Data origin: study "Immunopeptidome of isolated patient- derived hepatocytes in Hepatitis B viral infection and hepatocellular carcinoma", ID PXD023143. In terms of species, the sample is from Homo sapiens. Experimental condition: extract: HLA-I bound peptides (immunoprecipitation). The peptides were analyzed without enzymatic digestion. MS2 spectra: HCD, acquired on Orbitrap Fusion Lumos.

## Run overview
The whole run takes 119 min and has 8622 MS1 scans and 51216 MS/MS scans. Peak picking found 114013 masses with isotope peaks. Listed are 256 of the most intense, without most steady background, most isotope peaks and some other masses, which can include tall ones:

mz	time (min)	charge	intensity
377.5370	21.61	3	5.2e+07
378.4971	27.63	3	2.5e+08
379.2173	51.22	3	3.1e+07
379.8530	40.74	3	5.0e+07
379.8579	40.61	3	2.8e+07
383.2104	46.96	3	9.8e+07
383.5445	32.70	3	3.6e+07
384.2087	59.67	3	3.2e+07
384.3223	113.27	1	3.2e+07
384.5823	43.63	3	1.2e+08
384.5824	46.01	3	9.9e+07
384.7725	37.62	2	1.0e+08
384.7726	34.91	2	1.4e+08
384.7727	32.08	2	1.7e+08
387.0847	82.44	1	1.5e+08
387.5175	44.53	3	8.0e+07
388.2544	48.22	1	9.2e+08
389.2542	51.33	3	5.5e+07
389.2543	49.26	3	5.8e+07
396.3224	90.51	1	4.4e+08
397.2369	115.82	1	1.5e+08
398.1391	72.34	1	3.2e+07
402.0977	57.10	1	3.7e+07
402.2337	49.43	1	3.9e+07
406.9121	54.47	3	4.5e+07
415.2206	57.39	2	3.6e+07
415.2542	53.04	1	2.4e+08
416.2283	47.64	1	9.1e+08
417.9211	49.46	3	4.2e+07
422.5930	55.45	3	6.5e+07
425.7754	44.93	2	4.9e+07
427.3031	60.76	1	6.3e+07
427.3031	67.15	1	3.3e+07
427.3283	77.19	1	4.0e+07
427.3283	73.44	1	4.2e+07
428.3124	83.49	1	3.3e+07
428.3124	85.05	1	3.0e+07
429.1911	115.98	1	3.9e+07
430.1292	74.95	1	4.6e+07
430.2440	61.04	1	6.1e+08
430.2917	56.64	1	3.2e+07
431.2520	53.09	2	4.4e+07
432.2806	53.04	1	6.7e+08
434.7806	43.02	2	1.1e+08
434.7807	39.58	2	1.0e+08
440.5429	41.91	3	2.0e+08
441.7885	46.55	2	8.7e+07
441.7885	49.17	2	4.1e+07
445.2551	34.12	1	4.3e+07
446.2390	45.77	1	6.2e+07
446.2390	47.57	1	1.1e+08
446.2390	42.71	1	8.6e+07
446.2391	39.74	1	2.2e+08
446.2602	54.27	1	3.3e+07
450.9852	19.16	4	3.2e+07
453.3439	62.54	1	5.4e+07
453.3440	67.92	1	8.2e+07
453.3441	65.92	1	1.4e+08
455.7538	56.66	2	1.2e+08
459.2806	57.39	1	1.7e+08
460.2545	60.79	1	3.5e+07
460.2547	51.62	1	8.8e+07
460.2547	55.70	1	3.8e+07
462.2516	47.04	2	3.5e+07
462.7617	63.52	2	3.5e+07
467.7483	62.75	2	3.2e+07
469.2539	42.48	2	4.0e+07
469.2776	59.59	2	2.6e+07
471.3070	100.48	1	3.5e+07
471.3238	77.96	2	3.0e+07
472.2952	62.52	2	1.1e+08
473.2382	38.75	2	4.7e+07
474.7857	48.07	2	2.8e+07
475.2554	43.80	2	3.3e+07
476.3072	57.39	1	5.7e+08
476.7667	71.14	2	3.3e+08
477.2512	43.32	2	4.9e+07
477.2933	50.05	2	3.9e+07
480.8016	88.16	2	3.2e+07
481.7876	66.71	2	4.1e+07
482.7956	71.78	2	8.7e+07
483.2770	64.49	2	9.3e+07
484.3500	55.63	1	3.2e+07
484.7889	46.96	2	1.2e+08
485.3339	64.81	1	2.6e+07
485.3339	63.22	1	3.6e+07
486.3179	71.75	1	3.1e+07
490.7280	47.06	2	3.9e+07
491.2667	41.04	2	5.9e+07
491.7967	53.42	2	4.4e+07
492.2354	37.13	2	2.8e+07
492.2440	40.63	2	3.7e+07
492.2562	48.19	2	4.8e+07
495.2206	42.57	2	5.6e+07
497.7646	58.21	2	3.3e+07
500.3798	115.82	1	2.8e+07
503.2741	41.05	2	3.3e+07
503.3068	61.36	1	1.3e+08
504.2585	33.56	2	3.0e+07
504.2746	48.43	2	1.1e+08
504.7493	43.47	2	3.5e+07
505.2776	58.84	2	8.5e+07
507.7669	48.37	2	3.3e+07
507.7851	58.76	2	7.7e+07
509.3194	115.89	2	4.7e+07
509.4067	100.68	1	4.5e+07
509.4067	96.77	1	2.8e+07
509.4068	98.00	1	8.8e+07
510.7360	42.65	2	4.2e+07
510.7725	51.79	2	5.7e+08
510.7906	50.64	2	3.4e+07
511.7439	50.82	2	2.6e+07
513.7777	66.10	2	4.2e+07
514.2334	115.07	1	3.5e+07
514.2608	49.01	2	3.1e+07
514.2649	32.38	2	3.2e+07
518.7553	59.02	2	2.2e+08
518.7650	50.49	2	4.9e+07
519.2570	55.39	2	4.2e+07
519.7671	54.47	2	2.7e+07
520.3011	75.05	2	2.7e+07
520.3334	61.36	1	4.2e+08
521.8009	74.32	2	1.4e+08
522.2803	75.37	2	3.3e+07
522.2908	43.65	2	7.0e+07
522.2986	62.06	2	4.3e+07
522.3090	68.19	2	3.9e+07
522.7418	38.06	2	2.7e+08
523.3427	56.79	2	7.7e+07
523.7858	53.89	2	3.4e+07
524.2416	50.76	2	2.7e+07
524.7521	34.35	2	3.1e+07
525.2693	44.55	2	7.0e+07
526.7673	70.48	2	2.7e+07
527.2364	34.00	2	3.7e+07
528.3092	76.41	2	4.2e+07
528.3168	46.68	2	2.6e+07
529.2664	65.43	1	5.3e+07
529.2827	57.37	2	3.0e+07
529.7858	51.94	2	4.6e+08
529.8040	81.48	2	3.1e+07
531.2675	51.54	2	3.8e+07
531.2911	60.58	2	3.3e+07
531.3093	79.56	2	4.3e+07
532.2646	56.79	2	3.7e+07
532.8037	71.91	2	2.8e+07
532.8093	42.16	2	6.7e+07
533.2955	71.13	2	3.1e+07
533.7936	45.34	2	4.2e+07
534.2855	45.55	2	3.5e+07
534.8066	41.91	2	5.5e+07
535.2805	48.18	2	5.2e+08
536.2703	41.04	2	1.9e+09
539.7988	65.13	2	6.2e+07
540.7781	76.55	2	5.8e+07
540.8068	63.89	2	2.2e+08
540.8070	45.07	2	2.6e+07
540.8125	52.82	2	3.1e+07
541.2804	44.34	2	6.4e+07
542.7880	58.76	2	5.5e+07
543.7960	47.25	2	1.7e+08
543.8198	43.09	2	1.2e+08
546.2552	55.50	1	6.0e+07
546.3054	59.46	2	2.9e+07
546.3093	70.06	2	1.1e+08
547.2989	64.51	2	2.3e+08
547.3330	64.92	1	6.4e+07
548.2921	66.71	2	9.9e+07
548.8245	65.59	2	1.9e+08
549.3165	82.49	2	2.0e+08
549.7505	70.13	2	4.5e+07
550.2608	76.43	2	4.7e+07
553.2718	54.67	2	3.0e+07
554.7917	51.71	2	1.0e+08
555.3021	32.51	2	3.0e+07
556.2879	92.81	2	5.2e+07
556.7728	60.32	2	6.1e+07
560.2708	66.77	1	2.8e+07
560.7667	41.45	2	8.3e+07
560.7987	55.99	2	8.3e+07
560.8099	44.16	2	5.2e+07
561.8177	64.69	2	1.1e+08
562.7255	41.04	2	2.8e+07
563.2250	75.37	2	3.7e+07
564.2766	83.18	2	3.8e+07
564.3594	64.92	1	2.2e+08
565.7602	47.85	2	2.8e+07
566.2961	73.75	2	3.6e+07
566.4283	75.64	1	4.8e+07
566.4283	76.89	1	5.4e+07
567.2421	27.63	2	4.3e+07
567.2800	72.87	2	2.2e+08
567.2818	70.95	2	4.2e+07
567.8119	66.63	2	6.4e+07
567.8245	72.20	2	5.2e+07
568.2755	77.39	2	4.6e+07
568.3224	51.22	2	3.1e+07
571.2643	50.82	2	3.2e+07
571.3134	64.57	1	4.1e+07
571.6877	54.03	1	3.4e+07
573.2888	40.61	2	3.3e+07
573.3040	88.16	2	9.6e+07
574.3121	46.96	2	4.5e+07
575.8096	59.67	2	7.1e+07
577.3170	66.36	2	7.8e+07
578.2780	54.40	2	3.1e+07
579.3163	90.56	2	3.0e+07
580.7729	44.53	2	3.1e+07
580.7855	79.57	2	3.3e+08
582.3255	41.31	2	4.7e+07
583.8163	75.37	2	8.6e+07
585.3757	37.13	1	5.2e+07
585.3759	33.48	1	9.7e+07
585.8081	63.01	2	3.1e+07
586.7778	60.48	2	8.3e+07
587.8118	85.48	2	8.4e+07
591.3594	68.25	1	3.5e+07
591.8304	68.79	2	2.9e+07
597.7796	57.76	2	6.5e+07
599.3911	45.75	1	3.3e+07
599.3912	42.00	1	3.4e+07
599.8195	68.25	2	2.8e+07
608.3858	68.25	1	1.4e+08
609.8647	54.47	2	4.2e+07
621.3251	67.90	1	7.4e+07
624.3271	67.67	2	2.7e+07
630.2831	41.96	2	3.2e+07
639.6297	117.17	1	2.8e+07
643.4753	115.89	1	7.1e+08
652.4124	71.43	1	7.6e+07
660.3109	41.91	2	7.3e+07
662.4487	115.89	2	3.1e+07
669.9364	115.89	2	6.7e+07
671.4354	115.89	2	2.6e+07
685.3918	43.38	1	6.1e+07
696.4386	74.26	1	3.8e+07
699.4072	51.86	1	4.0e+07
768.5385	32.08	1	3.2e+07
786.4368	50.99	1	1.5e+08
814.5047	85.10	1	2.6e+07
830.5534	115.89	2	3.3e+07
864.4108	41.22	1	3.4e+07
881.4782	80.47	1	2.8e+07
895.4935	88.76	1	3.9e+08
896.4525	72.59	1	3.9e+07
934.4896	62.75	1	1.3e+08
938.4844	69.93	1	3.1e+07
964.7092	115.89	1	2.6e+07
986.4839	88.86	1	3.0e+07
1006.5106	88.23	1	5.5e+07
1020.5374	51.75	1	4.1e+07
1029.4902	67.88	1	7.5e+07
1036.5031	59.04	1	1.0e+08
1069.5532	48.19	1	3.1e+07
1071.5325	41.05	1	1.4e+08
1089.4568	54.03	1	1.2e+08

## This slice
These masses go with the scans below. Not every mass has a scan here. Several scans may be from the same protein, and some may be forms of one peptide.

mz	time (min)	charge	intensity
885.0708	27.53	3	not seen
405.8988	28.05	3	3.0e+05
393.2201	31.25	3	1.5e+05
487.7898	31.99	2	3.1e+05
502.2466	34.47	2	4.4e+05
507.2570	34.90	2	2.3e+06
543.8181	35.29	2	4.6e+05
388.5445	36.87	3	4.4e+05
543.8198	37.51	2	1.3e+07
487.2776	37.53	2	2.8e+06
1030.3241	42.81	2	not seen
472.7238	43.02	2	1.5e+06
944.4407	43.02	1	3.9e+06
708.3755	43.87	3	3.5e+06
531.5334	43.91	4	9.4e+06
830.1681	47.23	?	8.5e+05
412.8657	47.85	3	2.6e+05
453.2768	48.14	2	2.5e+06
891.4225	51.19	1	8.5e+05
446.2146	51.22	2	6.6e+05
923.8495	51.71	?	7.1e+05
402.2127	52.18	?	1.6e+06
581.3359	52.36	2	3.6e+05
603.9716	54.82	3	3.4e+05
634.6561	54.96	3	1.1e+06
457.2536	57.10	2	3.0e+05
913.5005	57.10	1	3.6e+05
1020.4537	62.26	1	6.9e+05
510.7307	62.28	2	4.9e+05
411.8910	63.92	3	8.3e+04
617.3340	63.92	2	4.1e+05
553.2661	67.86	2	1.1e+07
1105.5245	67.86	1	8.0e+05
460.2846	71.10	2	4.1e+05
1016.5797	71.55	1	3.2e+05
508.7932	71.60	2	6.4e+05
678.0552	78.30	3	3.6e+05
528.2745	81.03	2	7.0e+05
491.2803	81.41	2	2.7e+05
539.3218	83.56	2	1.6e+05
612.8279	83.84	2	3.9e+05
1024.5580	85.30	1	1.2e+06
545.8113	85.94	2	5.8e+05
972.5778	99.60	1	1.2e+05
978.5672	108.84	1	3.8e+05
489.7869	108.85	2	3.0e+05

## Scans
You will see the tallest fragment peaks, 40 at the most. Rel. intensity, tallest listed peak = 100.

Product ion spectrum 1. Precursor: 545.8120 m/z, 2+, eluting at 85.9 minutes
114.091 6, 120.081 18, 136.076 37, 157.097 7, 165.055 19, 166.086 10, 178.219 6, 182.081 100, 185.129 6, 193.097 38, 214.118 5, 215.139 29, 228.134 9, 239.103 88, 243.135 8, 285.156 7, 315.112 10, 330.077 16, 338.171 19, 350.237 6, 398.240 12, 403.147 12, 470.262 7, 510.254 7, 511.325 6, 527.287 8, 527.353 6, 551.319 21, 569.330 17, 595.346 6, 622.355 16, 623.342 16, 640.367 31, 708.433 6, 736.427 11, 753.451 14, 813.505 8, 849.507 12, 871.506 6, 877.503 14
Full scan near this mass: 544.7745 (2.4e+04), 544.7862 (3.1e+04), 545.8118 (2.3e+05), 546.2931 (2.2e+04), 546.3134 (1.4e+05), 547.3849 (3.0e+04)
Fragment annotation: y1 +Y (182.081); y2 +G (239.103); y3 +V (338.171); b2 +EI (243.135); b4 +LN (470.262); b5 +V (569.330); b6 +A (640.367); b7 +I (753.451); b5-H2O (551.319); b6-H2O (622.355); b6-NH3 (623.342); b7-NH3 (736.427); a2 (215.139); int VG (157.097); int AI (185.129); int NV (214.118); int LN (228.134); int NVA (285.156); int LNVA (398.240); immonium Y (136.076)
Rank 1: EILNVAIVGY
Estimated probability: 99%

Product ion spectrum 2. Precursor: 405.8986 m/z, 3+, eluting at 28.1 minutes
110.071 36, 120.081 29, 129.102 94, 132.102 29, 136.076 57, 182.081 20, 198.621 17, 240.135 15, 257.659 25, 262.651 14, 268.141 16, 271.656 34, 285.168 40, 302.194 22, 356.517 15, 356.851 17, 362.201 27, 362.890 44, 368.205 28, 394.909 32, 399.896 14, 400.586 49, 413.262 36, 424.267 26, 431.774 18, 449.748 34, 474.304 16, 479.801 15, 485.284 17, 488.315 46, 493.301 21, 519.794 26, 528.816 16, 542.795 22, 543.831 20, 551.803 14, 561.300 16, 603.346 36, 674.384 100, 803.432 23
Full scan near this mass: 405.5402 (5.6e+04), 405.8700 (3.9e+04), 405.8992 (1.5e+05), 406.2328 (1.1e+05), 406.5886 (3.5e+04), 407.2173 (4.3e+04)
Fragment annotation: y1 +L (132.102); y4 +RVS (474.304); y5 +E (603.346); y6 +A (674.384); y7 +E (803.432); b2 +RQ (285.168); b3 +K (413.262); b4++ +E (271.656); b7++ +AER (449.748); b9++ +VS (542.795); b2-NH3 (268.141); b3-NH3++ (198.621); b4-H2O++ (262.651); prec-H2O+++ (399.896)
Rank 1: RQKEAERVSL
Estimated probability: 99%

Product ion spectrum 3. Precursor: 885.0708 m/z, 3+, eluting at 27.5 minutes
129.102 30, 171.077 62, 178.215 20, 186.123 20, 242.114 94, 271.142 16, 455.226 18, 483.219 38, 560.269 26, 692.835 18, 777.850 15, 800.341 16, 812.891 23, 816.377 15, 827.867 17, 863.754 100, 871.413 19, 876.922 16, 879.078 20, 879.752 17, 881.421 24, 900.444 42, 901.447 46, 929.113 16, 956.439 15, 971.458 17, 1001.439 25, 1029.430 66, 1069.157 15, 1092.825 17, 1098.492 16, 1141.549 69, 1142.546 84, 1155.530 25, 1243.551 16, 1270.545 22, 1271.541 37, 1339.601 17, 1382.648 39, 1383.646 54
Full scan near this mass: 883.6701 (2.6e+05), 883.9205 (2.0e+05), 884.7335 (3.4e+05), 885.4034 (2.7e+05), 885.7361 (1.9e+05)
Fragment annotation: no assignments
Rank 1: unknown

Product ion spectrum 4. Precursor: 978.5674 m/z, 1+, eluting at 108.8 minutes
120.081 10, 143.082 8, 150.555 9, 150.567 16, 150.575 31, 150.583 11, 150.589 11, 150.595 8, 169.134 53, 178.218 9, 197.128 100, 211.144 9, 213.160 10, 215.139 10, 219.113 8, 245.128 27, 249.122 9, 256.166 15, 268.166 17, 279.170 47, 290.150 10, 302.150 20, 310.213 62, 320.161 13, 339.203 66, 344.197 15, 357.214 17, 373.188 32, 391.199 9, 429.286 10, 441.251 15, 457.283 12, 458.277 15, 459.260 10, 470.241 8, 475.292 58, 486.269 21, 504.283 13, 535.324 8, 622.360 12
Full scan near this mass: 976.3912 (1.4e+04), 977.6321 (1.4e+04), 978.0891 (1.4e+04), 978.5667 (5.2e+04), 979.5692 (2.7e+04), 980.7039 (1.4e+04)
Fragment annotation: y2 +LF (279.170); y4 +PV (475.292); y5 +F (622.360); b2 +AA (143.082); b3 +L (256.166); b4 +T (357.214); b5 +F (504.283); y4-H2O (457.283); b4-H2O (339.203); b5-H2O (486.269); int PVL (310.213); int FPV (344.197); int LTFP (459.260); immonium F (120.081)
Rank 1: AALTFPVLF
Estimated probability: 99%

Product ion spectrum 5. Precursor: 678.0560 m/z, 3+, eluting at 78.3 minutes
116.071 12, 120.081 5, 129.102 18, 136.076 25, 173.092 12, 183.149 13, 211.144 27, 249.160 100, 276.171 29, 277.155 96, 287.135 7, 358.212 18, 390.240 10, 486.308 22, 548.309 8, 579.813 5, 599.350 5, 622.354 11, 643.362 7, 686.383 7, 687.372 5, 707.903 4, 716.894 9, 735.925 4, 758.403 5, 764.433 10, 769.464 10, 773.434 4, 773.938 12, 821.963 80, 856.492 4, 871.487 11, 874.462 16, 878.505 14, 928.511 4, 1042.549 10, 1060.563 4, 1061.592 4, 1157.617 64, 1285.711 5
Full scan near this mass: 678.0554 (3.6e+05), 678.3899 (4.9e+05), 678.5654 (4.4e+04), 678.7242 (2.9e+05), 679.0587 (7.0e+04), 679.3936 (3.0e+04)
Fragment annotation: y1 +P (116.071); y2 +G (173.092); y4 +GG (287.135); y7 +KAI (599.350); y8 +S (686.383); y10 +ST (874.462); y12 +SV (1060.563); y13 +P (1157.617); y14 +K (1285.711); y14++ (643.362); y15++ +F (716.894); y16++ +L (773.434); y17++ +P (821.963); y17+++ (548.309); y18++ +L (878.505); b2 +LY (277.155); b3 +L (390.240); y12-H2O (1042.549); y16-H2O++ (764.433); a2 (249.160); int LP-CO (183.149); int LP (211.144); int FK (276.171); int PLF (358.212); int PLFK (486.308); immonium F (120.081); immonium Y (136.076)
Rank 1: LYLPLFKPSVSTSKAIGGGP
Estimated probability: 99%

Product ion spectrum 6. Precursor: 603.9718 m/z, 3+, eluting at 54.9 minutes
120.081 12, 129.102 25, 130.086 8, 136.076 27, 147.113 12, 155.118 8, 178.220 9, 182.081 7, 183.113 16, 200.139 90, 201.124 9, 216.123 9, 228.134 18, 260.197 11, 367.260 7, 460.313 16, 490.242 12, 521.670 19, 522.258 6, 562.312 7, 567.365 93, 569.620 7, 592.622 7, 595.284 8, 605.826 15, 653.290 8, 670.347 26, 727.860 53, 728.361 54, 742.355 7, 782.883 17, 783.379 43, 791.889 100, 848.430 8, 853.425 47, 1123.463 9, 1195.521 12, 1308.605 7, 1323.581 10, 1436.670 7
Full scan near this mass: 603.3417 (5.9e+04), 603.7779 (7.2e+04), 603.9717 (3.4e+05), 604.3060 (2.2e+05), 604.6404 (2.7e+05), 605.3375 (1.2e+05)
Fragment annotation: y1 +K (147.113); y2 +I (260.197); y4 +SL (460.313); y10++ (562.312); y11++ +S (605.826); y12++ +E (670.347); y13++ +D (727.860); y14++ +Q (791.889); y15++ +L (848.430); b2 +NL (228.134); y1-H2O (129.102); y1-NH3 (130.086); y14-H2O++ (782.883); y14-NH3++ (783.379); a2 (200.139); int SL-H2O (183.113); int SL (201.124); immonium F (120.081); y13++ isotope (728.361)
Rank 1: NLQDESFTRGSDSLIK
Estimated probability: 99%

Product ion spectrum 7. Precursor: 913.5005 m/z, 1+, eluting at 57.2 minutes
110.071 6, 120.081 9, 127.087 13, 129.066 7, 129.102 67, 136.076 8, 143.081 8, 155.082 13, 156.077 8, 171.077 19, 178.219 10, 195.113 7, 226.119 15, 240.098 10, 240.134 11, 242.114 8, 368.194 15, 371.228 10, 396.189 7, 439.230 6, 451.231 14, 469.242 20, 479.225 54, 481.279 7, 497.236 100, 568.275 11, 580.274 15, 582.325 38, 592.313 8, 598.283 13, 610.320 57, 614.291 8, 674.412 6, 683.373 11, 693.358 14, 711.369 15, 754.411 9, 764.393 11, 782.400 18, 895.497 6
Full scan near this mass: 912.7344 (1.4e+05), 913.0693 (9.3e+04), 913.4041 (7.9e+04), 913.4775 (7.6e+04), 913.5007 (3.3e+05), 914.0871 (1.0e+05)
Fragment annotation: y6 (674.412); b2 +[Gln->pyro-Glu]-QQ (240.098); b3 +K (368.194); b4 +E (497.236); b5 +I (610.320); b6 +T (711.369); b7 +A (782.400); b4-H2O (479.225); b5-H2O (592.313); b6-H2O (693.358); b7-H2O (764.393); a4 (469.242); a5 (582.325); a6 (683.373); a7 (754.411); prec-H2O (895.497); int KEI (371.228)
Rank 1: [Gln->pyro-Glu]-QQKEITAL
Estimated probability: 99%

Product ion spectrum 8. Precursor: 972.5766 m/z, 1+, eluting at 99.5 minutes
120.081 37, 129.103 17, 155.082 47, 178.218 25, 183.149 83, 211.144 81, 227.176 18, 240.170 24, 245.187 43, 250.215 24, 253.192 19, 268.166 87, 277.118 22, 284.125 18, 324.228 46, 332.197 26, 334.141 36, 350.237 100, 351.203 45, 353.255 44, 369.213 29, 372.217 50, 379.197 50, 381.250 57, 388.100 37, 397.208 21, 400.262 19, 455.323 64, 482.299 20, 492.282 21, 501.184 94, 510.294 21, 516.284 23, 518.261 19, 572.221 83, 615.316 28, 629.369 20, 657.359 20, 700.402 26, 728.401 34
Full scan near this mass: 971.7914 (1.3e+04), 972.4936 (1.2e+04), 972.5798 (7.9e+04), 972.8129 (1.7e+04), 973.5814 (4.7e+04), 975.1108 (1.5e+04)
Fragment annotation: y2 +LL (245.187); y4 +PI (455.323); b3 +LAF (332.197); b5 +EG (518.261); b6 +P (615.316); b7 +I (728.401); y2-H2O (227.176); a7 (700.402); immonium F (120.081)
Rank 1: LAFEGPILL
Estimated probability: 90%

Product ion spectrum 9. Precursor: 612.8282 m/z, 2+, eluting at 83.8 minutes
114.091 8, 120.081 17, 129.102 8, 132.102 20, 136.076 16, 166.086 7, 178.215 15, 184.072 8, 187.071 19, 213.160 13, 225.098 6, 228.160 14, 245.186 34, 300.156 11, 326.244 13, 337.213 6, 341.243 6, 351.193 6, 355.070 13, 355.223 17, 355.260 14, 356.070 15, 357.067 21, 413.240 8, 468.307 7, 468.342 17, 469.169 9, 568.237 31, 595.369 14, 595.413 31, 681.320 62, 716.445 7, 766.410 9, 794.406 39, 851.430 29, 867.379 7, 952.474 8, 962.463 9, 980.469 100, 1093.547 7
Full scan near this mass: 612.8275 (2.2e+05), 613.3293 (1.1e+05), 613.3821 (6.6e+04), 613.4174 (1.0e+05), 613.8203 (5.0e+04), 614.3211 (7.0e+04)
Fragment annotation: y1 +L (132.102); y2 +L (245.186); b2 +SH (225.098); b4 +ED (469.169); b5 +V (568.237); b6 +I (681.320); b7 +L (794.406); b8 +G (851.430); b9 +E (980.469); b10 +L (1093.547); y1-H2O (114.091); y4-H2O (413.240); b9-H2O (962.463); a7 (766.410); a9 (952.474); int GE (187.071); int VI (213.160); int LGE (300.156); int VIL (326.244)
Rank 1: SHEDVILGELL
Estimated probability: 99%

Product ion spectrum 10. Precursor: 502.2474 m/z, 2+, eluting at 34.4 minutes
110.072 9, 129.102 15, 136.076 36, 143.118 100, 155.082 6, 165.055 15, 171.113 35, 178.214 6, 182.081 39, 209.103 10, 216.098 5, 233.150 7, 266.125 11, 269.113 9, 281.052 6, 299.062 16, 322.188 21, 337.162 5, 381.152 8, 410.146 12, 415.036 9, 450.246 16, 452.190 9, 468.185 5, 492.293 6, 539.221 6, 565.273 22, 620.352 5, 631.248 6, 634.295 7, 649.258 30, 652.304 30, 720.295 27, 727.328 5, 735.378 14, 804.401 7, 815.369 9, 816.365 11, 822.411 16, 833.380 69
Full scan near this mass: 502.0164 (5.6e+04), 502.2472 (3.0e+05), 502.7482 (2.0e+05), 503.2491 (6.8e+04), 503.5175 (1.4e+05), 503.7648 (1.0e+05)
Fragment annotation: y1 +Y (182.081); y2 +S (269.113); y5 +HQD (649.258); y6 +A (720.295); y7 +I (833.380); b2 +AV (171.113); b5 +IAH (492.293); b6 +Q (620.352); b7 +D (735.378); b8 +S (822.411); y5-H2O (631.248); y7-H2O (815.369); b8-H2O (804.401); a2 (143.118); int AH (209.103); int HQ (266.125); int IAH (322.188); int AHQ (337.162); int HQD (381.152); int IAHQ (450.246); int AHQD (452.190); int HQDS (468.185); immonium H (110.072); immonium Y (136.076)
Rank 1: AVIAHQDSY
Estimated probability: 99%

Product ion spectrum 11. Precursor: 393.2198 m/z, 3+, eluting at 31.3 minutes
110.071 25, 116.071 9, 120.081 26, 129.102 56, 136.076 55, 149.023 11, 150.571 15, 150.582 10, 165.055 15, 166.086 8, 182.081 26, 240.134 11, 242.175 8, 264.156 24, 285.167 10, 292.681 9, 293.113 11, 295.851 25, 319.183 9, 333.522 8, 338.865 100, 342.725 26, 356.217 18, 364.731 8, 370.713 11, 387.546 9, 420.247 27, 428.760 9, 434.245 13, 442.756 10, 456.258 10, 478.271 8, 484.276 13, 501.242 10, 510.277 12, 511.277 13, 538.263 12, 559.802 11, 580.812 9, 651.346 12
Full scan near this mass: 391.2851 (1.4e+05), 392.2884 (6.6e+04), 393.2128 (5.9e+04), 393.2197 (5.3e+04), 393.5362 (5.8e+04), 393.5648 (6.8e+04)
Fragment annotation: y1 +Y (182.081); y4 +ARE (538.263); y5 +L (651.346); y8++ +VRD (511.277); b4++ (264.156); b6++ +LA (356.217); y2-H2O (293.113); b2-NH3++ (120.081); b4-NH3 (510.277); prec-NH3+++ (387.546); int RDLA (456.258); immonium Y (136.076)
Rank 1: RVRDLAREY
Estimated probability: 99%

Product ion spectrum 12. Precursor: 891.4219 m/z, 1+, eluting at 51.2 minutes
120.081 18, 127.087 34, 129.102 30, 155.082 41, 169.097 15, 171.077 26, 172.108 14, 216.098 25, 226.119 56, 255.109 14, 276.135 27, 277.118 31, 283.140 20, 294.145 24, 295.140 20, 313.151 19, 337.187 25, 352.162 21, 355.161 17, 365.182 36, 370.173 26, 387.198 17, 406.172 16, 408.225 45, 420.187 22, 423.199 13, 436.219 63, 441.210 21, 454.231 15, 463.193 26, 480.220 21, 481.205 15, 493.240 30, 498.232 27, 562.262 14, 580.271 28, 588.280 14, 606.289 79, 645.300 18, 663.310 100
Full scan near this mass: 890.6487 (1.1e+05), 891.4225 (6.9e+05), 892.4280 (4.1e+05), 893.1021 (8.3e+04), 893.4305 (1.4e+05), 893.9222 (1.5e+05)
Fragment annotation: y2 +QF (294.145); y6 (606.289); y7 +G (663.310); b5 (454.231); y2-H2O (276.135); y4-H2O (420.187); y6-H2O (588.280); y7-H2O (645.300); b4-H2O (365.182); b5-H2O (436.219); b6-H2O (493.240); b7-H2O (580.271); int AGS (216.098); int GPA (226.119); int GPAG (283.140); int PAGS (313.151); int PAGSQ (441.210); immonium F (120.081)
Rank 1: EVGPAGSQF
Estimated probability: 99%

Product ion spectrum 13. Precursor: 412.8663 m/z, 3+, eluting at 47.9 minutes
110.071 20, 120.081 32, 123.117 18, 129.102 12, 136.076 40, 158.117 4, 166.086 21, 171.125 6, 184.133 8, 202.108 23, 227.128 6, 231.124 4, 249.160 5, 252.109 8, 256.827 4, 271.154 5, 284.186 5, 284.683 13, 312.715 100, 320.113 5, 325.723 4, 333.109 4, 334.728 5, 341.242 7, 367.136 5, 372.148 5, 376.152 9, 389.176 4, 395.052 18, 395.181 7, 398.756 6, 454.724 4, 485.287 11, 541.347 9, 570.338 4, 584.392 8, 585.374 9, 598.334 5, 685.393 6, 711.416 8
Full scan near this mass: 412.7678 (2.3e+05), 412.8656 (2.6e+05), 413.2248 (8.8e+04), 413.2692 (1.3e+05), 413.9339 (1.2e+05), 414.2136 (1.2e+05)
Fragment annotation: y1 +F (166.086); b2 +NH (252.109); b3 +D (367.136); b7++ (454.724); b6-H2O++ (389.176); immonium H (110.071); immonium F (120.081); immonium Y (136.076)
Rank 1: NHDYKHLYF
Estimated probability: 90%

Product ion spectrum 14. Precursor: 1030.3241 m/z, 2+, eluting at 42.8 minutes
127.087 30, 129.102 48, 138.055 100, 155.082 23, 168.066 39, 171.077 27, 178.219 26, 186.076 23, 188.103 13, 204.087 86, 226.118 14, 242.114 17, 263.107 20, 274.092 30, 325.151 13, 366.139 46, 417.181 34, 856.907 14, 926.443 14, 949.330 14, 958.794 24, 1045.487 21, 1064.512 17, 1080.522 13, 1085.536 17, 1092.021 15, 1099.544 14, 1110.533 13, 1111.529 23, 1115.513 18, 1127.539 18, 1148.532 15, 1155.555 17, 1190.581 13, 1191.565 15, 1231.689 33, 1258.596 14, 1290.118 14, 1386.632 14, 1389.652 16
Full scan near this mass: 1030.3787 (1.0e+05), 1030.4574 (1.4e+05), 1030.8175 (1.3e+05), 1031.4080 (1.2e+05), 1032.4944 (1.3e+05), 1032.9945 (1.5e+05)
Fragment annotation: no assignments
Rank 1: no peptide assigned

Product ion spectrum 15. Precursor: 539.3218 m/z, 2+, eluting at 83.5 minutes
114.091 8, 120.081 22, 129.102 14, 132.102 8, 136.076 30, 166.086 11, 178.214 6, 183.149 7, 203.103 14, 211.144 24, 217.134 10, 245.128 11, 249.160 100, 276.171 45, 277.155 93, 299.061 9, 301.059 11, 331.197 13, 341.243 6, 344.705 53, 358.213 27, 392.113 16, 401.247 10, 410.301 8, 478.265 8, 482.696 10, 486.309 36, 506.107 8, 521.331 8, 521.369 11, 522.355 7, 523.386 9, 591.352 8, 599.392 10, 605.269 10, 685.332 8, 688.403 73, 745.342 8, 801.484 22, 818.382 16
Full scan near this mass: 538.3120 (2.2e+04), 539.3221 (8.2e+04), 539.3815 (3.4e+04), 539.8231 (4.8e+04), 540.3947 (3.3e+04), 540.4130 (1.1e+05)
Compared with scan 5, this peptide measures about 954.52 Da lighter. Shared peaks include that scan's b2. Moved by the same mass, divided by the ion's charge: scan 5's y13 to 203.103 (y2 here), y14 to 331.197 (y3 here), y17++ to 344.705 (y6++ here), y18++ to 401.247 (y7++ here).
Fragment annotation: y2 +PS (203.103); y3 +K (331.197); y4 +F (478.265); y5 +L (591.352); y6 +P (688.403); y6++ (344.705); y7 +L (801.484); y7++ (401.247); b2 +LY (277.155); a2 (249.160); int LP-CO (183.149); int LP (211.144); int FK (276.171); int PLF (358.213); int PLFK (486.309); immonium F (120.081); immonium Y (136.076)
Rank 1: LYLPLFKPS
Estimated probability: 99%

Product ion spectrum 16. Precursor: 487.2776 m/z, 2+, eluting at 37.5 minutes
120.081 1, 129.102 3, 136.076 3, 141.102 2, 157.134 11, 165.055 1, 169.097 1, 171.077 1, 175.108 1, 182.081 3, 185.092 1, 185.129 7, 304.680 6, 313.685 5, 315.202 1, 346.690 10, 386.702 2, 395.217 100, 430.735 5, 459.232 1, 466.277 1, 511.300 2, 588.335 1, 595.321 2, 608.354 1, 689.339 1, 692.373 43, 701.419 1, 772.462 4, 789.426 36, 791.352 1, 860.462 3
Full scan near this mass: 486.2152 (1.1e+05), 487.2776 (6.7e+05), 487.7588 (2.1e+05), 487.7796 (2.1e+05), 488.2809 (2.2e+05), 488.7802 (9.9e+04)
Fragment annotation: y1 +Y (182.081); y3 +RK (466.277); y4 +E (595.321); y5 +P (692.373); y5++ (346.690); y6 +P (789.426); y6++ (395.217); y7 +A (860.462); y7++ (430.735); b2 +IA (185.129); y6-NH3++ (386.702); a2 (157.134); int AP-CO (141.102); int AP (169.097); int PERK (511.300); int PPERK (608.354); immonium Y (136.076)
Rank 1: IAPPERKY
Estimated probability: 95%

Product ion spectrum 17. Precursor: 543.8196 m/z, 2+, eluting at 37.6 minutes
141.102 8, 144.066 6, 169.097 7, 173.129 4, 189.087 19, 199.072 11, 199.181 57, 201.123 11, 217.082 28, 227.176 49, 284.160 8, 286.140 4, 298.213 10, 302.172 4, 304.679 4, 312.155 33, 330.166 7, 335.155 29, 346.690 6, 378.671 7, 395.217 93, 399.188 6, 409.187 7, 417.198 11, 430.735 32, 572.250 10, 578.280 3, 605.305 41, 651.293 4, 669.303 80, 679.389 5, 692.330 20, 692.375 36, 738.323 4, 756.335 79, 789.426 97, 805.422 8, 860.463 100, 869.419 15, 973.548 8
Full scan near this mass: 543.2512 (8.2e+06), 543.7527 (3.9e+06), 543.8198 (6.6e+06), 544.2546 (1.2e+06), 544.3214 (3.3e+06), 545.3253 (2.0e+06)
Relative to scan 16, the neutral mass is about 113.08 Da heavier. Recurring here: that scan's y5, y5++, y6, y6++, y7 and y7++. Moved by the same mass: scan 16's b2 to 298.213 (b3 here).
Fragment annotation: y5 (692.375); y5++ (346.690); y6 +P (789.426); y6++ (395.217); y7 +A (860.463); y7++ (430.735); y8 +I (973.548); b2 +II (227.176); b3 +A (298.213); a2 (199.181); int AP-CO (141.102); int AP (169.097)
Rank 1: IIAPPERKY
Estimated probability: 99%
Likely interfering peptide: DTISPYSRM[Oxidation] (2+, m/z 543.25): b2 (217.082); b3 (330.166); y3 (409.187); b4 (417.198); y4 (572.250); y5 (669.303); y6 (756.335); y7 (869.419)

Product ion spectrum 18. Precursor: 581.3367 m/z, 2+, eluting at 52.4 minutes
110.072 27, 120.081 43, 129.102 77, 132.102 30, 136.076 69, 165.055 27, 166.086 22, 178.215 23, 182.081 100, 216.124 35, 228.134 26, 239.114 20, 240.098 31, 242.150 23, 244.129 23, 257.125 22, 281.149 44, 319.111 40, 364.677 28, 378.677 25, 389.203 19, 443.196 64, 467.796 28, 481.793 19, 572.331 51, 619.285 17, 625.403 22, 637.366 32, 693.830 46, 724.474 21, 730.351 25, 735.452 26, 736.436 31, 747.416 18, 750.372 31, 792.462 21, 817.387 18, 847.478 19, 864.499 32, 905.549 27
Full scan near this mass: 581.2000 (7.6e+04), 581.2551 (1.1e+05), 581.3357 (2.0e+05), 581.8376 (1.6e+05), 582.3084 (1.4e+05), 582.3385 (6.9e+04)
Fragment annotation: y1 +Y (182.081); y2 +V (281.149); y7 (792.462); y8 +I (905.549); b2 +QQ (257.125); b2-H2O (239.114); b2-NH3 (240.098); b6-NH3 (637.366); b7-NH3 (736.436); b8-NH3 (864.499); b9-H2O++ (481.793); prec-H2O++ (572.331); int VQ (228.134); int QI (242.150); immonium Y (136.076)
Rank 1: QQIGKVVQVY
Estimated probability: 99%

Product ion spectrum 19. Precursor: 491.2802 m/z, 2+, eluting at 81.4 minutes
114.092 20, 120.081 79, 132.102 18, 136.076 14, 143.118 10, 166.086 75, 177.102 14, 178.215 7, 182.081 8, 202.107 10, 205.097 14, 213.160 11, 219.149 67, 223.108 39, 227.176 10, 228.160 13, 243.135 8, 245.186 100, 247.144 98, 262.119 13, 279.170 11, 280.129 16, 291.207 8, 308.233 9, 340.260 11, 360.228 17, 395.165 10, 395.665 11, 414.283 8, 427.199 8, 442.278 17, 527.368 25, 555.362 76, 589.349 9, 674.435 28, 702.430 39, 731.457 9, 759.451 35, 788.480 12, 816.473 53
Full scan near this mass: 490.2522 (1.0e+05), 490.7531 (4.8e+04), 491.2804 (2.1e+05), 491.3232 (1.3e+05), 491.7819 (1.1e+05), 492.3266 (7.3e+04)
Fragment annotation: y1 +F (166.086); y2 +G (223.108); y3 +G (280.129); y4 +F (427.199); b4 (442.278); b5 +I (555.362); b6 +F (702.430); b7 +G (759.451); b8 +G (816.473); y2-H2O (205.097); y3-H2O (262.119); a4 (414.283); a5 (527.368); a6 (674.435); a7 (731.457); a8 (788.480); int LI (227.176); immonium F (120.081)
Rank 1: RTALIFGGF
Estimated probability: 99%

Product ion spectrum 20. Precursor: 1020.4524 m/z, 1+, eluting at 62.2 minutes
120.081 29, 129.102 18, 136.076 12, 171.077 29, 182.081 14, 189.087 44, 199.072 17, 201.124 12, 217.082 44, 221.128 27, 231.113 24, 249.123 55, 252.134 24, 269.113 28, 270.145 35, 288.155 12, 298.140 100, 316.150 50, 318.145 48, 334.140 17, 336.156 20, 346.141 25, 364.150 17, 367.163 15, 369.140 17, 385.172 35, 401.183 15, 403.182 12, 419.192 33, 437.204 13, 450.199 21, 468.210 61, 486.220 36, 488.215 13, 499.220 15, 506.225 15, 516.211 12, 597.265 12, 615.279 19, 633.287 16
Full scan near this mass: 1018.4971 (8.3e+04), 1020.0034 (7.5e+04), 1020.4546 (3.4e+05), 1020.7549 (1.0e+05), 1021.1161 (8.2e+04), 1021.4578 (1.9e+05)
Fragment annotation: y1 +Y (182.081); y2 +S (269.113); b2 +DT (217.082); b3 +V (316.150); b4 +S (403.182); y4-H2O (499.220); b4-H2O (385.172); b5-H2O (486.220); b6-H2O (633.287); a2 (189.087); a3 (288.155); int STF-H2O (318.145); int STF (336.156); int STFT (437.204); immonium F (120.081); immonium Y (136.076)
Rank 1: DTVSTFTSY
Estimated probability: 99%

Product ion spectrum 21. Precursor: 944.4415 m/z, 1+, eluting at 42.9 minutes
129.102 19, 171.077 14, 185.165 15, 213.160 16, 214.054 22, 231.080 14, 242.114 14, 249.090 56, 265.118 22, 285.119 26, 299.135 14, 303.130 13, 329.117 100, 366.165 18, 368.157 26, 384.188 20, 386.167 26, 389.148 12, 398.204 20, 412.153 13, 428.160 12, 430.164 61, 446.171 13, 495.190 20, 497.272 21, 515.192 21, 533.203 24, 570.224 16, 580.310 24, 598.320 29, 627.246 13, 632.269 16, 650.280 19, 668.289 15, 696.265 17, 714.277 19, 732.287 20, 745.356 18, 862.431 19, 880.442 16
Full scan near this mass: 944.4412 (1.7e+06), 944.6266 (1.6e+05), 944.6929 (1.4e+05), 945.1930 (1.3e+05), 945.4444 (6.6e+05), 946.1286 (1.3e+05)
Fragment annotation: y2 +M[Oxidation]Y (329.117); y3 +T (430.164); y7 (732.287); b2 +VL (213.160); y2-CH4SO (265.118); y3-CH4SO (366.165); y3-H2O (412.153); y5-H2O (570.224); y6-H2O (627.246); y7-CH4SO (668.289); y7-H2O (714.277); b6-H2O (497.272); b7-H2O (598.320); b8-H2O (745.356); a2 (185.165); prec-CH4SO (880.442); int SGGT (303.130)
Rank 1: VLSGGTTM[Oxidation]Y
Estimated probability: 90%

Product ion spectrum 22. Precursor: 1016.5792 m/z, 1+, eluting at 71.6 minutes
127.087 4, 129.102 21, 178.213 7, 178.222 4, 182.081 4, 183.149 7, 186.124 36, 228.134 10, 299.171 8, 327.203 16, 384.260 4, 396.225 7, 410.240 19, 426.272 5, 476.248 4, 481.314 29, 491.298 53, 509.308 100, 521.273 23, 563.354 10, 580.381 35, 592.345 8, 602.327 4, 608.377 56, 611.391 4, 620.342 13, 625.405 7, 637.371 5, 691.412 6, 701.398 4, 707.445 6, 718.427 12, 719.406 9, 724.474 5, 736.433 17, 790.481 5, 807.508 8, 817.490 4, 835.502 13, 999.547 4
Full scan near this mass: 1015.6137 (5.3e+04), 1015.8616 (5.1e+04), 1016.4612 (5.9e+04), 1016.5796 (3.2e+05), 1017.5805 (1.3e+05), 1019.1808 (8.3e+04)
Fragment annotation: y1 +Y (182.081); b4 (410.240); b5 +V (509.308); b6 +V (608.377); b7 +Q (736.433); b8 +V (835.502); b5-H2O (491.298); b7-H2O (718.427); b7-NH3 (719.406); b8-H2O (817.490); a5 (481.314); a6 (580.381); a8 (807.508); prec-NH3 (999.547); int GK (186.124); int VQ (228.134); int VVQ (327.203); int GKVV (384.260); int VVQV (426.272)
Rank 1: [Gln->pyro-Glu]-QIGKVVQVY
Estimated probability: 99%

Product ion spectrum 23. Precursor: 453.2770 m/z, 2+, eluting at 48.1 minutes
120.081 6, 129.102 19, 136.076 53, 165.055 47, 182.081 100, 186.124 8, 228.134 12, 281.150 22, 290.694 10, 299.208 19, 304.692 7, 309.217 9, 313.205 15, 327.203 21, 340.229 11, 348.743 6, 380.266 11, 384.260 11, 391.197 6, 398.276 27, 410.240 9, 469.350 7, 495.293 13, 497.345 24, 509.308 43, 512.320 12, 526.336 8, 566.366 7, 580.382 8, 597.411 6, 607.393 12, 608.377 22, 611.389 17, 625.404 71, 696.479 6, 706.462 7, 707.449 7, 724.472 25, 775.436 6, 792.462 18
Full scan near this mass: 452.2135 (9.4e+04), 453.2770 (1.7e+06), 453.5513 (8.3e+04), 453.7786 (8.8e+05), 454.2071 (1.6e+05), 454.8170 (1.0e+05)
Relative to scan 18, the neutral mass is about 256.12 Da lighter. The peaks in common include scan 18's y1, y2 and y7.
Fragment annotation: y1 +Y (182.081); y2 +V (281.150); y7 (792.462); b3 +IGK (299.208); b4 +V (398.276); b5 +V (497.345); b6 +Q (625.404); b6++ (313.205); b7 +V (724.472); y3-H2O (391.197); y7-NH3 (775.436); b4-H2O (380.266); b6-H2O (607.393); b6-NH3 (608.377); b6-NH3++ (304.692); b7-H2O (706.462); b7-NH3 (707.449); a5 (469.350); a6 (597.411); a7 (696.479); int GK (186.124); int VQ (228.134); int VVQ (327.203); int GKVV (384.260); immonium Y (136.076)
Rank 1: IGKVVQVY
Estimated probability: 99%

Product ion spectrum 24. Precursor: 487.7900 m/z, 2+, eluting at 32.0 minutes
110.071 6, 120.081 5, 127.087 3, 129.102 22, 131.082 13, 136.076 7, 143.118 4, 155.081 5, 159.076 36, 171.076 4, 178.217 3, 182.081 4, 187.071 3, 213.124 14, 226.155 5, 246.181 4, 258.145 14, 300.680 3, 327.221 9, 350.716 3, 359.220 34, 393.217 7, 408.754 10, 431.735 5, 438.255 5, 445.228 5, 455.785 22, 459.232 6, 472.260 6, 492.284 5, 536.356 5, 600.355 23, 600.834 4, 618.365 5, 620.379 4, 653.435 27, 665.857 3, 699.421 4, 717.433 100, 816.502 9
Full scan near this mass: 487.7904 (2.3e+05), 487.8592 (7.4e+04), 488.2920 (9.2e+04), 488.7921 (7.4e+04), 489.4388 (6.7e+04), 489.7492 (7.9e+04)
Fragment annotation: y2 +KV (246.181); y3 +M[Oxidation] (393.217); y4 +V (492.284); y5 +K (620.379); y6 +P (717.433); y6++ (359.220); y7 +V (816.502); y7++ (408.754); b2 +SA (159.076); b3 +V (258.145); y6-CH4SO (653.435); y6-CH4SO++ (327.221); a2 (131.082); int PK (226.155); int PKVM[Oxidation] (472.260); int PKVM[Oxidation]K (600.355)
Rank 1: SAVPKVM[Oxidation]KV
Estimated probability: 99%

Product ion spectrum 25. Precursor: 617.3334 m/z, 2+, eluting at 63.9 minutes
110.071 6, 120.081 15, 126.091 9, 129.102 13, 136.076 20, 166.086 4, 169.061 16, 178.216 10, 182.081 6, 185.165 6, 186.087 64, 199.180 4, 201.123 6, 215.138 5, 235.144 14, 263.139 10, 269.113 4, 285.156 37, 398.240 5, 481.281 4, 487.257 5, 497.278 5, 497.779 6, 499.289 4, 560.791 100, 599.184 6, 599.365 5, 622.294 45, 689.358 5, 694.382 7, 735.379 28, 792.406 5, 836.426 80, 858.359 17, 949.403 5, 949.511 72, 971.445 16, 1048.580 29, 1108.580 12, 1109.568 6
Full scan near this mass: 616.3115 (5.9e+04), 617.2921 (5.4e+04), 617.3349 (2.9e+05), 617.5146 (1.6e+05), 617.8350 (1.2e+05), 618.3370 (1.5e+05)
Fragment annotation: y1 +F (166.086); y5 (622.294); y6 +I (735.379); y7 +T (836.426); y8 +I (949.511); y9 +V (1048.580); b2 +GQ (186.087); b3 +V (285.156); b4 +I (398.240); b5 +T (499.289); b2-NH3 (169.061); b5-H2O (481.281); int IT (215.138); immonium F (120.081)
Rank 1: GQVITIGNERF
Estimated probability: 99%

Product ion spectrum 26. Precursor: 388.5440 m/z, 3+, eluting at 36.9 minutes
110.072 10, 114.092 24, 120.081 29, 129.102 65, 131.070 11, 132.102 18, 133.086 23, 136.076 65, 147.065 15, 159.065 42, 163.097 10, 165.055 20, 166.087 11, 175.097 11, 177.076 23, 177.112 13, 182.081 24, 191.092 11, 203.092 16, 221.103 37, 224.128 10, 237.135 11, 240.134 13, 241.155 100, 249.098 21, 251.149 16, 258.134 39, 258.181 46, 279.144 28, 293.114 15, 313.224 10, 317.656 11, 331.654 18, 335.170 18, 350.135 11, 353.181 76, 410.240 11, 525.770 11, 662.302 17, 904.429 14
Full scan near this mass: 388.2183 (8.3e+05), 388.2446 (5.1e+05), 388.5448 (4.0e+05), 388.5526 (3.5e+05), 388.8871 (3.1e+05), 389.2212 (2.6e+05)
Fragment annotation: y1 +L (132.102); b2 +[Gln->pyro-Glu]-QH (249.098); b5 +QRE (662.302); b5++ (331.654); b7 +LE (904.429); y1-H2O (114.092); a2 (221.103); immonium H (110.072)
Rank 1: [Gln->pyro-Glu]-QHQRELEKL
Estimated probability: 75%

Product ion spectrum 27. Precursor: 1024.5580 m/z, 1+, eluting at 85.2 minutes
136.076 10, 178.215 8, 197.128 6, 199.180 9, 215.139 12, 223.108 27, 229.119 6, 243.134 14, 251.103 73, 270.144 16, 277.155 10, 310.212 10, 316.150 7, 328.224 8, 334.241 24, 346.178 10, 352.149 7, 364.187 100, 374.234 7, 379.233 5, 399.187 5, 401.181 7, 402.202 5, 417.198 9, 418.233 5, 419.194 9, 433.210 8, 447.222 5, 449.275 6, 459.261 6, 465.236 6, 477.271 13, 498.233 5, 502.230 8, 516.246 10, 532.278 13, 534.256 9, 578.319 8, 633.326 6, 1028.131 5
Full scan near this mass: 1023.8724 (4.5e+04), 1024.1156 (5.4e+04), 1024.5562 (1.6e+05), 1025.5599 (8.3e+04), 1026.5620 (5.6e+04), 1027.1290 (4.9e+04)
Fragment annotation: b2 +SY (251.103); b3 +L (364.187); b4 +I (477.271); b5 +T (578.319); y2-H2O (243.134); b4-H2O (459.261); a2 (223.108); a4 (449.275); int IT-H2O (197.128); int IT (215.139); int VE (229.119); int YL (277.155); int LIT-H2O (310.212); int SVE (316.150); int LIT (328.224); int TSVE (417.198); immonium Y (136.076)
Rank 1: SYLITSVEL
Estimated probability: 80%
Runners-up: IYSITTDVL 15%
Different peptides fit this precursor.

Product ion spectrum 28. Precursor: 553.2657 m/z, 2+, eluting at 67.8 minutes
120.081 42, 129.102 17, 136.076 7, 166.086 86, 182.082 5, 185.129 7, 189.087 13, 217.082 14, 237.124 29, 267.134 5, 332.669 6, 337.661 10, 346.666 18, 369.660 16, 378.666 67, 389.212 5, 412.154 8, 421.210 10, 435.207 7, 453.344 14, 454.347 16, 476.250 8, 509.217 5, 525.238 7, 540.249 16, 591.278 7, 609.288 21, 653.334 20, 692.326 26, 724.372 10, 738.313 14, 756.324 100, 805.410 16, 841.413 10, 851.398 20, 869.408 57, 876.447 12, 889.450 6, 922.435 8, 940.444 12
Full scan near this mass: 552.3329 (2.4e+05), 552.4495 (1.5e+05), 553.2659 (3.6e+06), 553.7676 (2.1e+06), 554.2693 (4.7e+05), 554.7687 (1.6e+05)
Fragment annotation: y1 +F (166.086); y2 +A (237.124); y7 (889.450); b2 +DT (217.082); b5 +KTY (609.288); b6 +M[Oxidation] (756.324); b6++ (378.666); b7 +L (869.408); b7++ (435.207); b8 +A (940.444); b5-H2O (591.278); b6-CH4SO (692.326); b6-H2O (738.313); b6-H2O++ (369.660); b7-CH4SO (805.410); b7-H2O (851.398); b8-CH4SO (876.447); b8-H2O (922.435); a2 (189.087); a7 (841.413); int LA (185.129); int TYM[Oxidation] (412.154); int TYM[Oxidation]L (525.238); int KTYM[Oxidation] (540.249); immonium F (120.081); immonium Y (136.076)
Rank 1: DTKTYM[Oxidation]LAF
Estimated probability: 99%

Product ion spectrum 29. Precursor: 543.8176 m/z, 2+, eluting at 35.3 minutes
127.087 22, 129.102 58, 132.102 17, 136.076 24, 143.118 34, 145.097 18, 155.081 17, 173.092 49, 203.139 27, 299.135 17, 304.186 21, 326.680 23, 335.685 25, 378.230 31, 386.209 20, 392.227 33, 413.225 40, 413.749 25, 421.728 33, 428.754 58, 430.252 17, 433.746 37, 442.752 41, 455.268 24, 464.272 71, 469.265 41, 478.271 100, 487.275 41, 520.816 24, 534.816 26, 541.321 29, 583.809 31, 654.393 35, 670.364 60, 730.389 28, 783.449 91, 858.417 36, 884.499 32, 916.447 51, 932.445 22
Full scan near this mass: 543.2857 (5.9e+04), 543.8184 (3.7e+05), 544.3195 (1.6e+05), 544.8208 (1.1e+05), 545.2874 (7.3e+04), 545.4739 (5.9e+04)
Compared with scan 7, this peptide measures about 173.13 Da heavier. Moved by the same mass: scan 7's b2 to 413.225 (b3 here), b3 to 541.321 (b4 here), b4 to 670.364 (b5 here), b5 to 783.449 (b6 here), b6 to 884.499 (b7 here).
Fragment annotation: y1 +L (132.102); y2 +A (203.139); y3 +T (304.186); b3 +RQQ (413.225); b4 +K (541.321); b5 +E (670.364); b5++ (335.685); b6 +I (783.449); b6++ (392.227); b7 +T (884.499); b7++ (442.752); b8++ +A (478.271); b5-H2O++ (326.680); b7-H2O++ (433.746); b8-H2O++ (469.265); prec-H2O++ (534.816); int TA-CO (145.097); int TA-H2O (155.081); int TA (173.092)
Rank 1: RQQKEITAL
Estimated probability: 99%

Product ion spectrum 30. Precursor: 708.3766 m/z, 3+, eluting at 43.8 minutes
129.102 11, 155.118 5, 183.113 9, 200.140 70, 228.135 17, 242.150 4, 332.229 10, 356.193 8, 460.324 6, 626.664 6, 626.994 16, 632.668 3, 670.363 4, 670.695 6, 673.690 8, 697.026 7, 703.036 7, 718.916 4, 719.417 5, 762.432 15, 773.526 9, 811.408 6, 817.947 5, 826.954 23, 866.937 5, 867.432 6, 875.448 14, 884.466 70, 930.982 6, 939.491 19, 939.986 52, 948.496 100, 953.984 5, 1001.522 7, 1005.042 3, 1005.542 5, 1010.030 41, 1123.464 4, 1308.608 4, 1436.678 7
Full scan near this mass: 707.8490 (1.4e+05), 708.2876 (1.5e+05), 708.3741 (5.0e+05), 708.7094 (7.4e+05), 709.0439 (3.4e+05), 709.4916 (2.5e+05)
Compared with scan 6, this peptide measures about 313.21 Da heavier. Recurring here: that scan's b2. Shifted by that mass, divided by the ion's charge: scan 6's y1 to 460.324 (y4 here), y4 to 773.526 (y7 here), y10++ to 718.916 (y13++ here), y11++ to 762.432 (y14++ here), y12++ to 826.954 (y15++ here).
Fragment annotation: y3 +GKK (332.229); y4 +K (460.324); y7 +SLI (773.526); y13++ (718.916); y14++ +S (762.432); y15++ +E (826.954); y16++ +D (884.466); y17++ +Q (948.496); y17+++ (632.668); y18++ +L (1005.042); y18+++ (670.363); b2 +NL (228.135); b3 +Q (356.193); y1-H2O (129.102); y15-H2O++ (817.947); y17-H2O++ (939.491); y17-NH3++ (939.986); a2 (200.140); int LQ (242.150); y18+++ isotope (670.695); y13++ isotope (719.417); y18++ isotope (1005.542)
Rank 1: NLQDESFTRGSDSLIKGKK
Estimated probability: 99%

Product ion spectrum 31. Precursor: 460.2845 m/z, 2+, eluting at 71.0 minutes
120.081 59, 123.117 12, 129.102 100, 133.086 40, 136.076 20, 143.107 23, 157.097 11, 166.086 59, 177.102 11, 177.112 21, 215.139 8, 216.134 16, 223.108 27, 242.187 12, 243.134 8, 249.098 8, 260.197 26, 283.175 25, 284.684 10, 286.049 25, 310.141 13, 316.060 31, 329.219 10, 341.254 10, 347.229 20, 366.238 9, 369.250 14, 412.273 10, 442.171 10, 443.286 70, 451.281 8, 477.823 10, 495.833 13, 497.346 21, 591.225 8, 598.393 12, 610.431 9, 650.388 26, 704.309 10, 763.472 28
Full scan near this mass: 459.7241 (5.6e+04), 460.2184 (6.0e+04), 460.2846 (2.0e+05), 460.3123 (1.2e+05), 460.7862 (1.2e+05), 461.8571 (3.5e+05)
Fragment annotation: y1 +F (166.086); y2 +G (223.108); y3 +S (310.141); y6 +KVI (650.388); y7 +I (763.472); b2 +GV (157.097); b5 +IKV (497.346); b6 +I (610.431); a2 (129.102); a3 (242.187); prec-H2O++ (451.281); int VIK (341.254); immonium F (120.081)
Rank 1: GVIKVISGF
Estimated probability: 99%

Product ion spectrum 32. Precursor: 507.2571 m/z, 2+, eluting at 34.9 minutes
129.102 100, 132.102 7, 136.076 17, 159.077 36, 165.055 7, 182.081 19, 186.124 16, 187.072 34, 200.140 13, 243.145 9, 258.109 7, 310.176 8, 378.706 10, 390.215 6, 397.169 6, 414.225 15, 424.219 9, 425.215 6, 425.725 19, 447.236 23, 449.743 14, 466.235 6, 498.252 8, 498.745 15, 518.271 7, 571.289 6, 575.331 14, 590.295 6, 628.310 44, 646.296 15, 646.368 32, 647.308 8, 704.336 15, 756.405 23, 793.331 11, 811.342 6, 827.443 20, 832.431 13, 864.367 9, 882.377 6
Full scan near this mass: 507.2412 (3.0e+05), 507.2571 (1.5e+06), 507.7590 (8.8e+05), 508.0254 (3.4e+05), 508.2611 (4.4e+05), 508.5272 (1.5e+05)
Fragment annotation: y1 +Y (182.081); y2 +K (310.176); y4 +GG (424.219); y5 +F (571.289); y6 +G (628.310); y7 +K (756.405); y7++ (378.706); y8 +A (827.443); y8++ (414.225); y9++ +A (449.743); b2 +DA (187.072); b3 +A (258.109); b6 +KGF (590.295); b8 +GG (704.336); b9 +K (832.431); b5-H2O (425.215); a2 (159.077); prec-H2O++ (498.252); prec-NH3++ (498.745); int KG (186.124); int AK (200.140); int GGK (243.145); int KGFG (390.215); immonium Y (136.076)
Rank 1: DAAKGFGGKY
Estimated probability: 99%

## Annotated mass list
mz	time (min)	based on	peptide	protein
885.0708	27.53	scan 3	unknown	-
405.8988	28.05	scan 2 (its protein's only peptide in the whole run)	RQKEAERVSL	AFAP1 (rests on one peptide)
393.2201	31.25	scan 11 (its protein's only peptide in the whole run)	RVRDLAREY	DHX16 (rests on one peptide)
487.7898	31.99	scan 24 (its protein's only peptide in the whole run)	SAVPKVM[Oxidation]KV	GGA1 (rests on one peptide)
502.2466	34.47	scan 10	AVIAHQDSY	ARHGEF18
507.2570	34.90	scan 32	DAAKGFGGKY	HCLS1
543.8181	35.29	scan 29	RQQKEITAL	BTN3A2
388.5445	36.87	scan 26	[Gln->pyro-Glu]-QHQRELEKL (uncertain)	MPRIP, if the peptide is right
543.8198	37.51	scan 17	IIAPPERKY	ACTG1 (or a close relative)
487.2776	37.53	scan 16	IAPPERKY	ACTG1 (or a close relative)
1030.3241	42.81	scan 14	unknown	-
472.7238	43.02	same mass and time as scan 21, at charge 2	VLSGGTTM[Oxidation]Y	ACTG1 (or a close relative)
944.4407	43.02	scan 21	VLSGGTTM[Oxidation]Y	ACTG1 (or a close relative)
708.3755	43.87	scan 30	NLQDESFTRGSDSLIKGKK	PHB2
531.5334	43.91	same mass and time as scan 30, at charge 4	NLQDESFTRGSDSLIKGKK	PHB2
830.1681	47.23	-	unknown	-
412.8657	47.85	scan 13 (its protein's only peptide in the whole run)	NHDYKHLYF	MAPKAP1 (rests on one peptide)
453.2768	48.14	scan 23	IGKVVQVY	RPL26L1 (or a close relative)
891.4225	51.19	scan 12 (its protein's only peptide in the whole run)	EVGPAGSQF	RHBDF2 (or a close relative) (rests on one peptide)
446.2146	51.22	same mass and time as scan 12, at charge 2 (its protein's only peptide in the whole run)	EVGPAGSQF	RHBDF2 (or a close relative) (rests on one peptide)
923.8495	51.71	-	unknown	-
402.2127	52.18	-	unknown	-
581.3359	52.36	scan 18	QQIGKVVQVY	RPL26L1 (or a close relative)
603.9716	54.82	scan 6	NLQDESFTRGSDSLIK	PHB2
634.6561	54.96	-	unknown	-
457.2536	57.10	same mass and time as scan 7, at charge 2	[Gln->pyro-Glu]-QQKEITAL	BTN3A2
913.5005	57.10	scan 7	[Gln->pyro-Glu]-QQKEITAL	BTN3A2
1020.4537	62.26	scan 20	DTVSTFTSY	PSMD6
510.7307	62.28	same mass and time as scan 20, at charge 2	DTVSTFTSY	PSMD6
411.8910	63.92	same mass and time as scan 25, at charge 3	GQVITIGNERF	ACTG1 (or a close relative)
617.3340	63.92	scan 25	GQVITIGNERF	ACTG1 (or a close relative)
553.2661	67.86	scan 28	DTKTYM[Oxidation]LAF	ORM1
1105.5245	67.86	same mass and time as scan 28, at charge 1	DTKTYM[Oxidation]LAF	ORM1
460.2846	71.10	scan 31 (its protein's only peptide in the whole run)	GVIKVISGF	NOC3L (rests on one peptide)
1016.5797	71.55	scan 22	[Gln->pyro-Glu]-QIGKVVQVY	RPL26L1 (or a close relative)
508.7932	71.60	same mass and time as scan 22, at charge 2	[Gln->pyro-Glu]-QIGKVVQVY	RPL26L1 (or a close relative)
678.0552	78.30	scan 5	LYLPLFKPSVSTSKAIGGGP	SLC25A13
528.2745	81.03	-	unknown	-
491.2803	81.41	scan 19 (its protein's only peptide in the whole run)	RTALIFGGF	SMIM20 (rests on one peptide)
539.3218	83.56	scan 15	LYLPLFKPS	SLC25A13
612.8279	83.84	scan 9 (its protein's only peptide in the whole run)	SHEDVILGELL	FER (rests on one peptide)
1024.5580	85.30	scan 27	SYLITSVEL (uncertain)	ACSL4, if the peptide is right
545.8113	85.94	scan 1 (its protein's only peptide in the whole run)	EILNVAIVGY	RFK (rests on one peptide)
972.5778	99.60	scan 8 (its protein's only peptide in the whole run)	LAFEGPILL	ZNF292 (rests on one peptide)
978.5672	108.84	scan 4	AALTFPVLF	CTDSPL2
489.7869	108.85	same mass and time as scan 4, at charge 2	AALTFPVLF	CTDSPL2

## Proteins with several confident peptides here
- Scans 5 and 15: 2 peptides of Electrogenic aspartate/glutamate antiporter SLC25A13, mitochondrial (SLC25A13, Q9UJS0). These scans cover residues 656-675 of its 675 residues.
- Scans 6 and 30: 2 peptides of Prohibitin-2 (PHB2, Q99623). These scans cover residues 281-299 of its 299 residues.
- Scans 7 and 29: 2 peptides of Butyrophilin subfamily 3 member A2 (BTN3A2, P78410). These scans cover residues 272-280 of its 334 residues.
- Scans 16, 17, 21 and 25: 4 peptides of Actin, cytoplasmic 2 (ACTG1, P63261). These scans cover residues 245-255, 298-306 and 329-337 of its 375 residues. Each could also come from a close relative.
- Scans 18, 22 and 23: 3 peptides of Ribosomal protein uL24-like (RPL26L1, Q9UNX3). These scans cover residues 65-74 of its 145 residues. Each could also come from a close relative.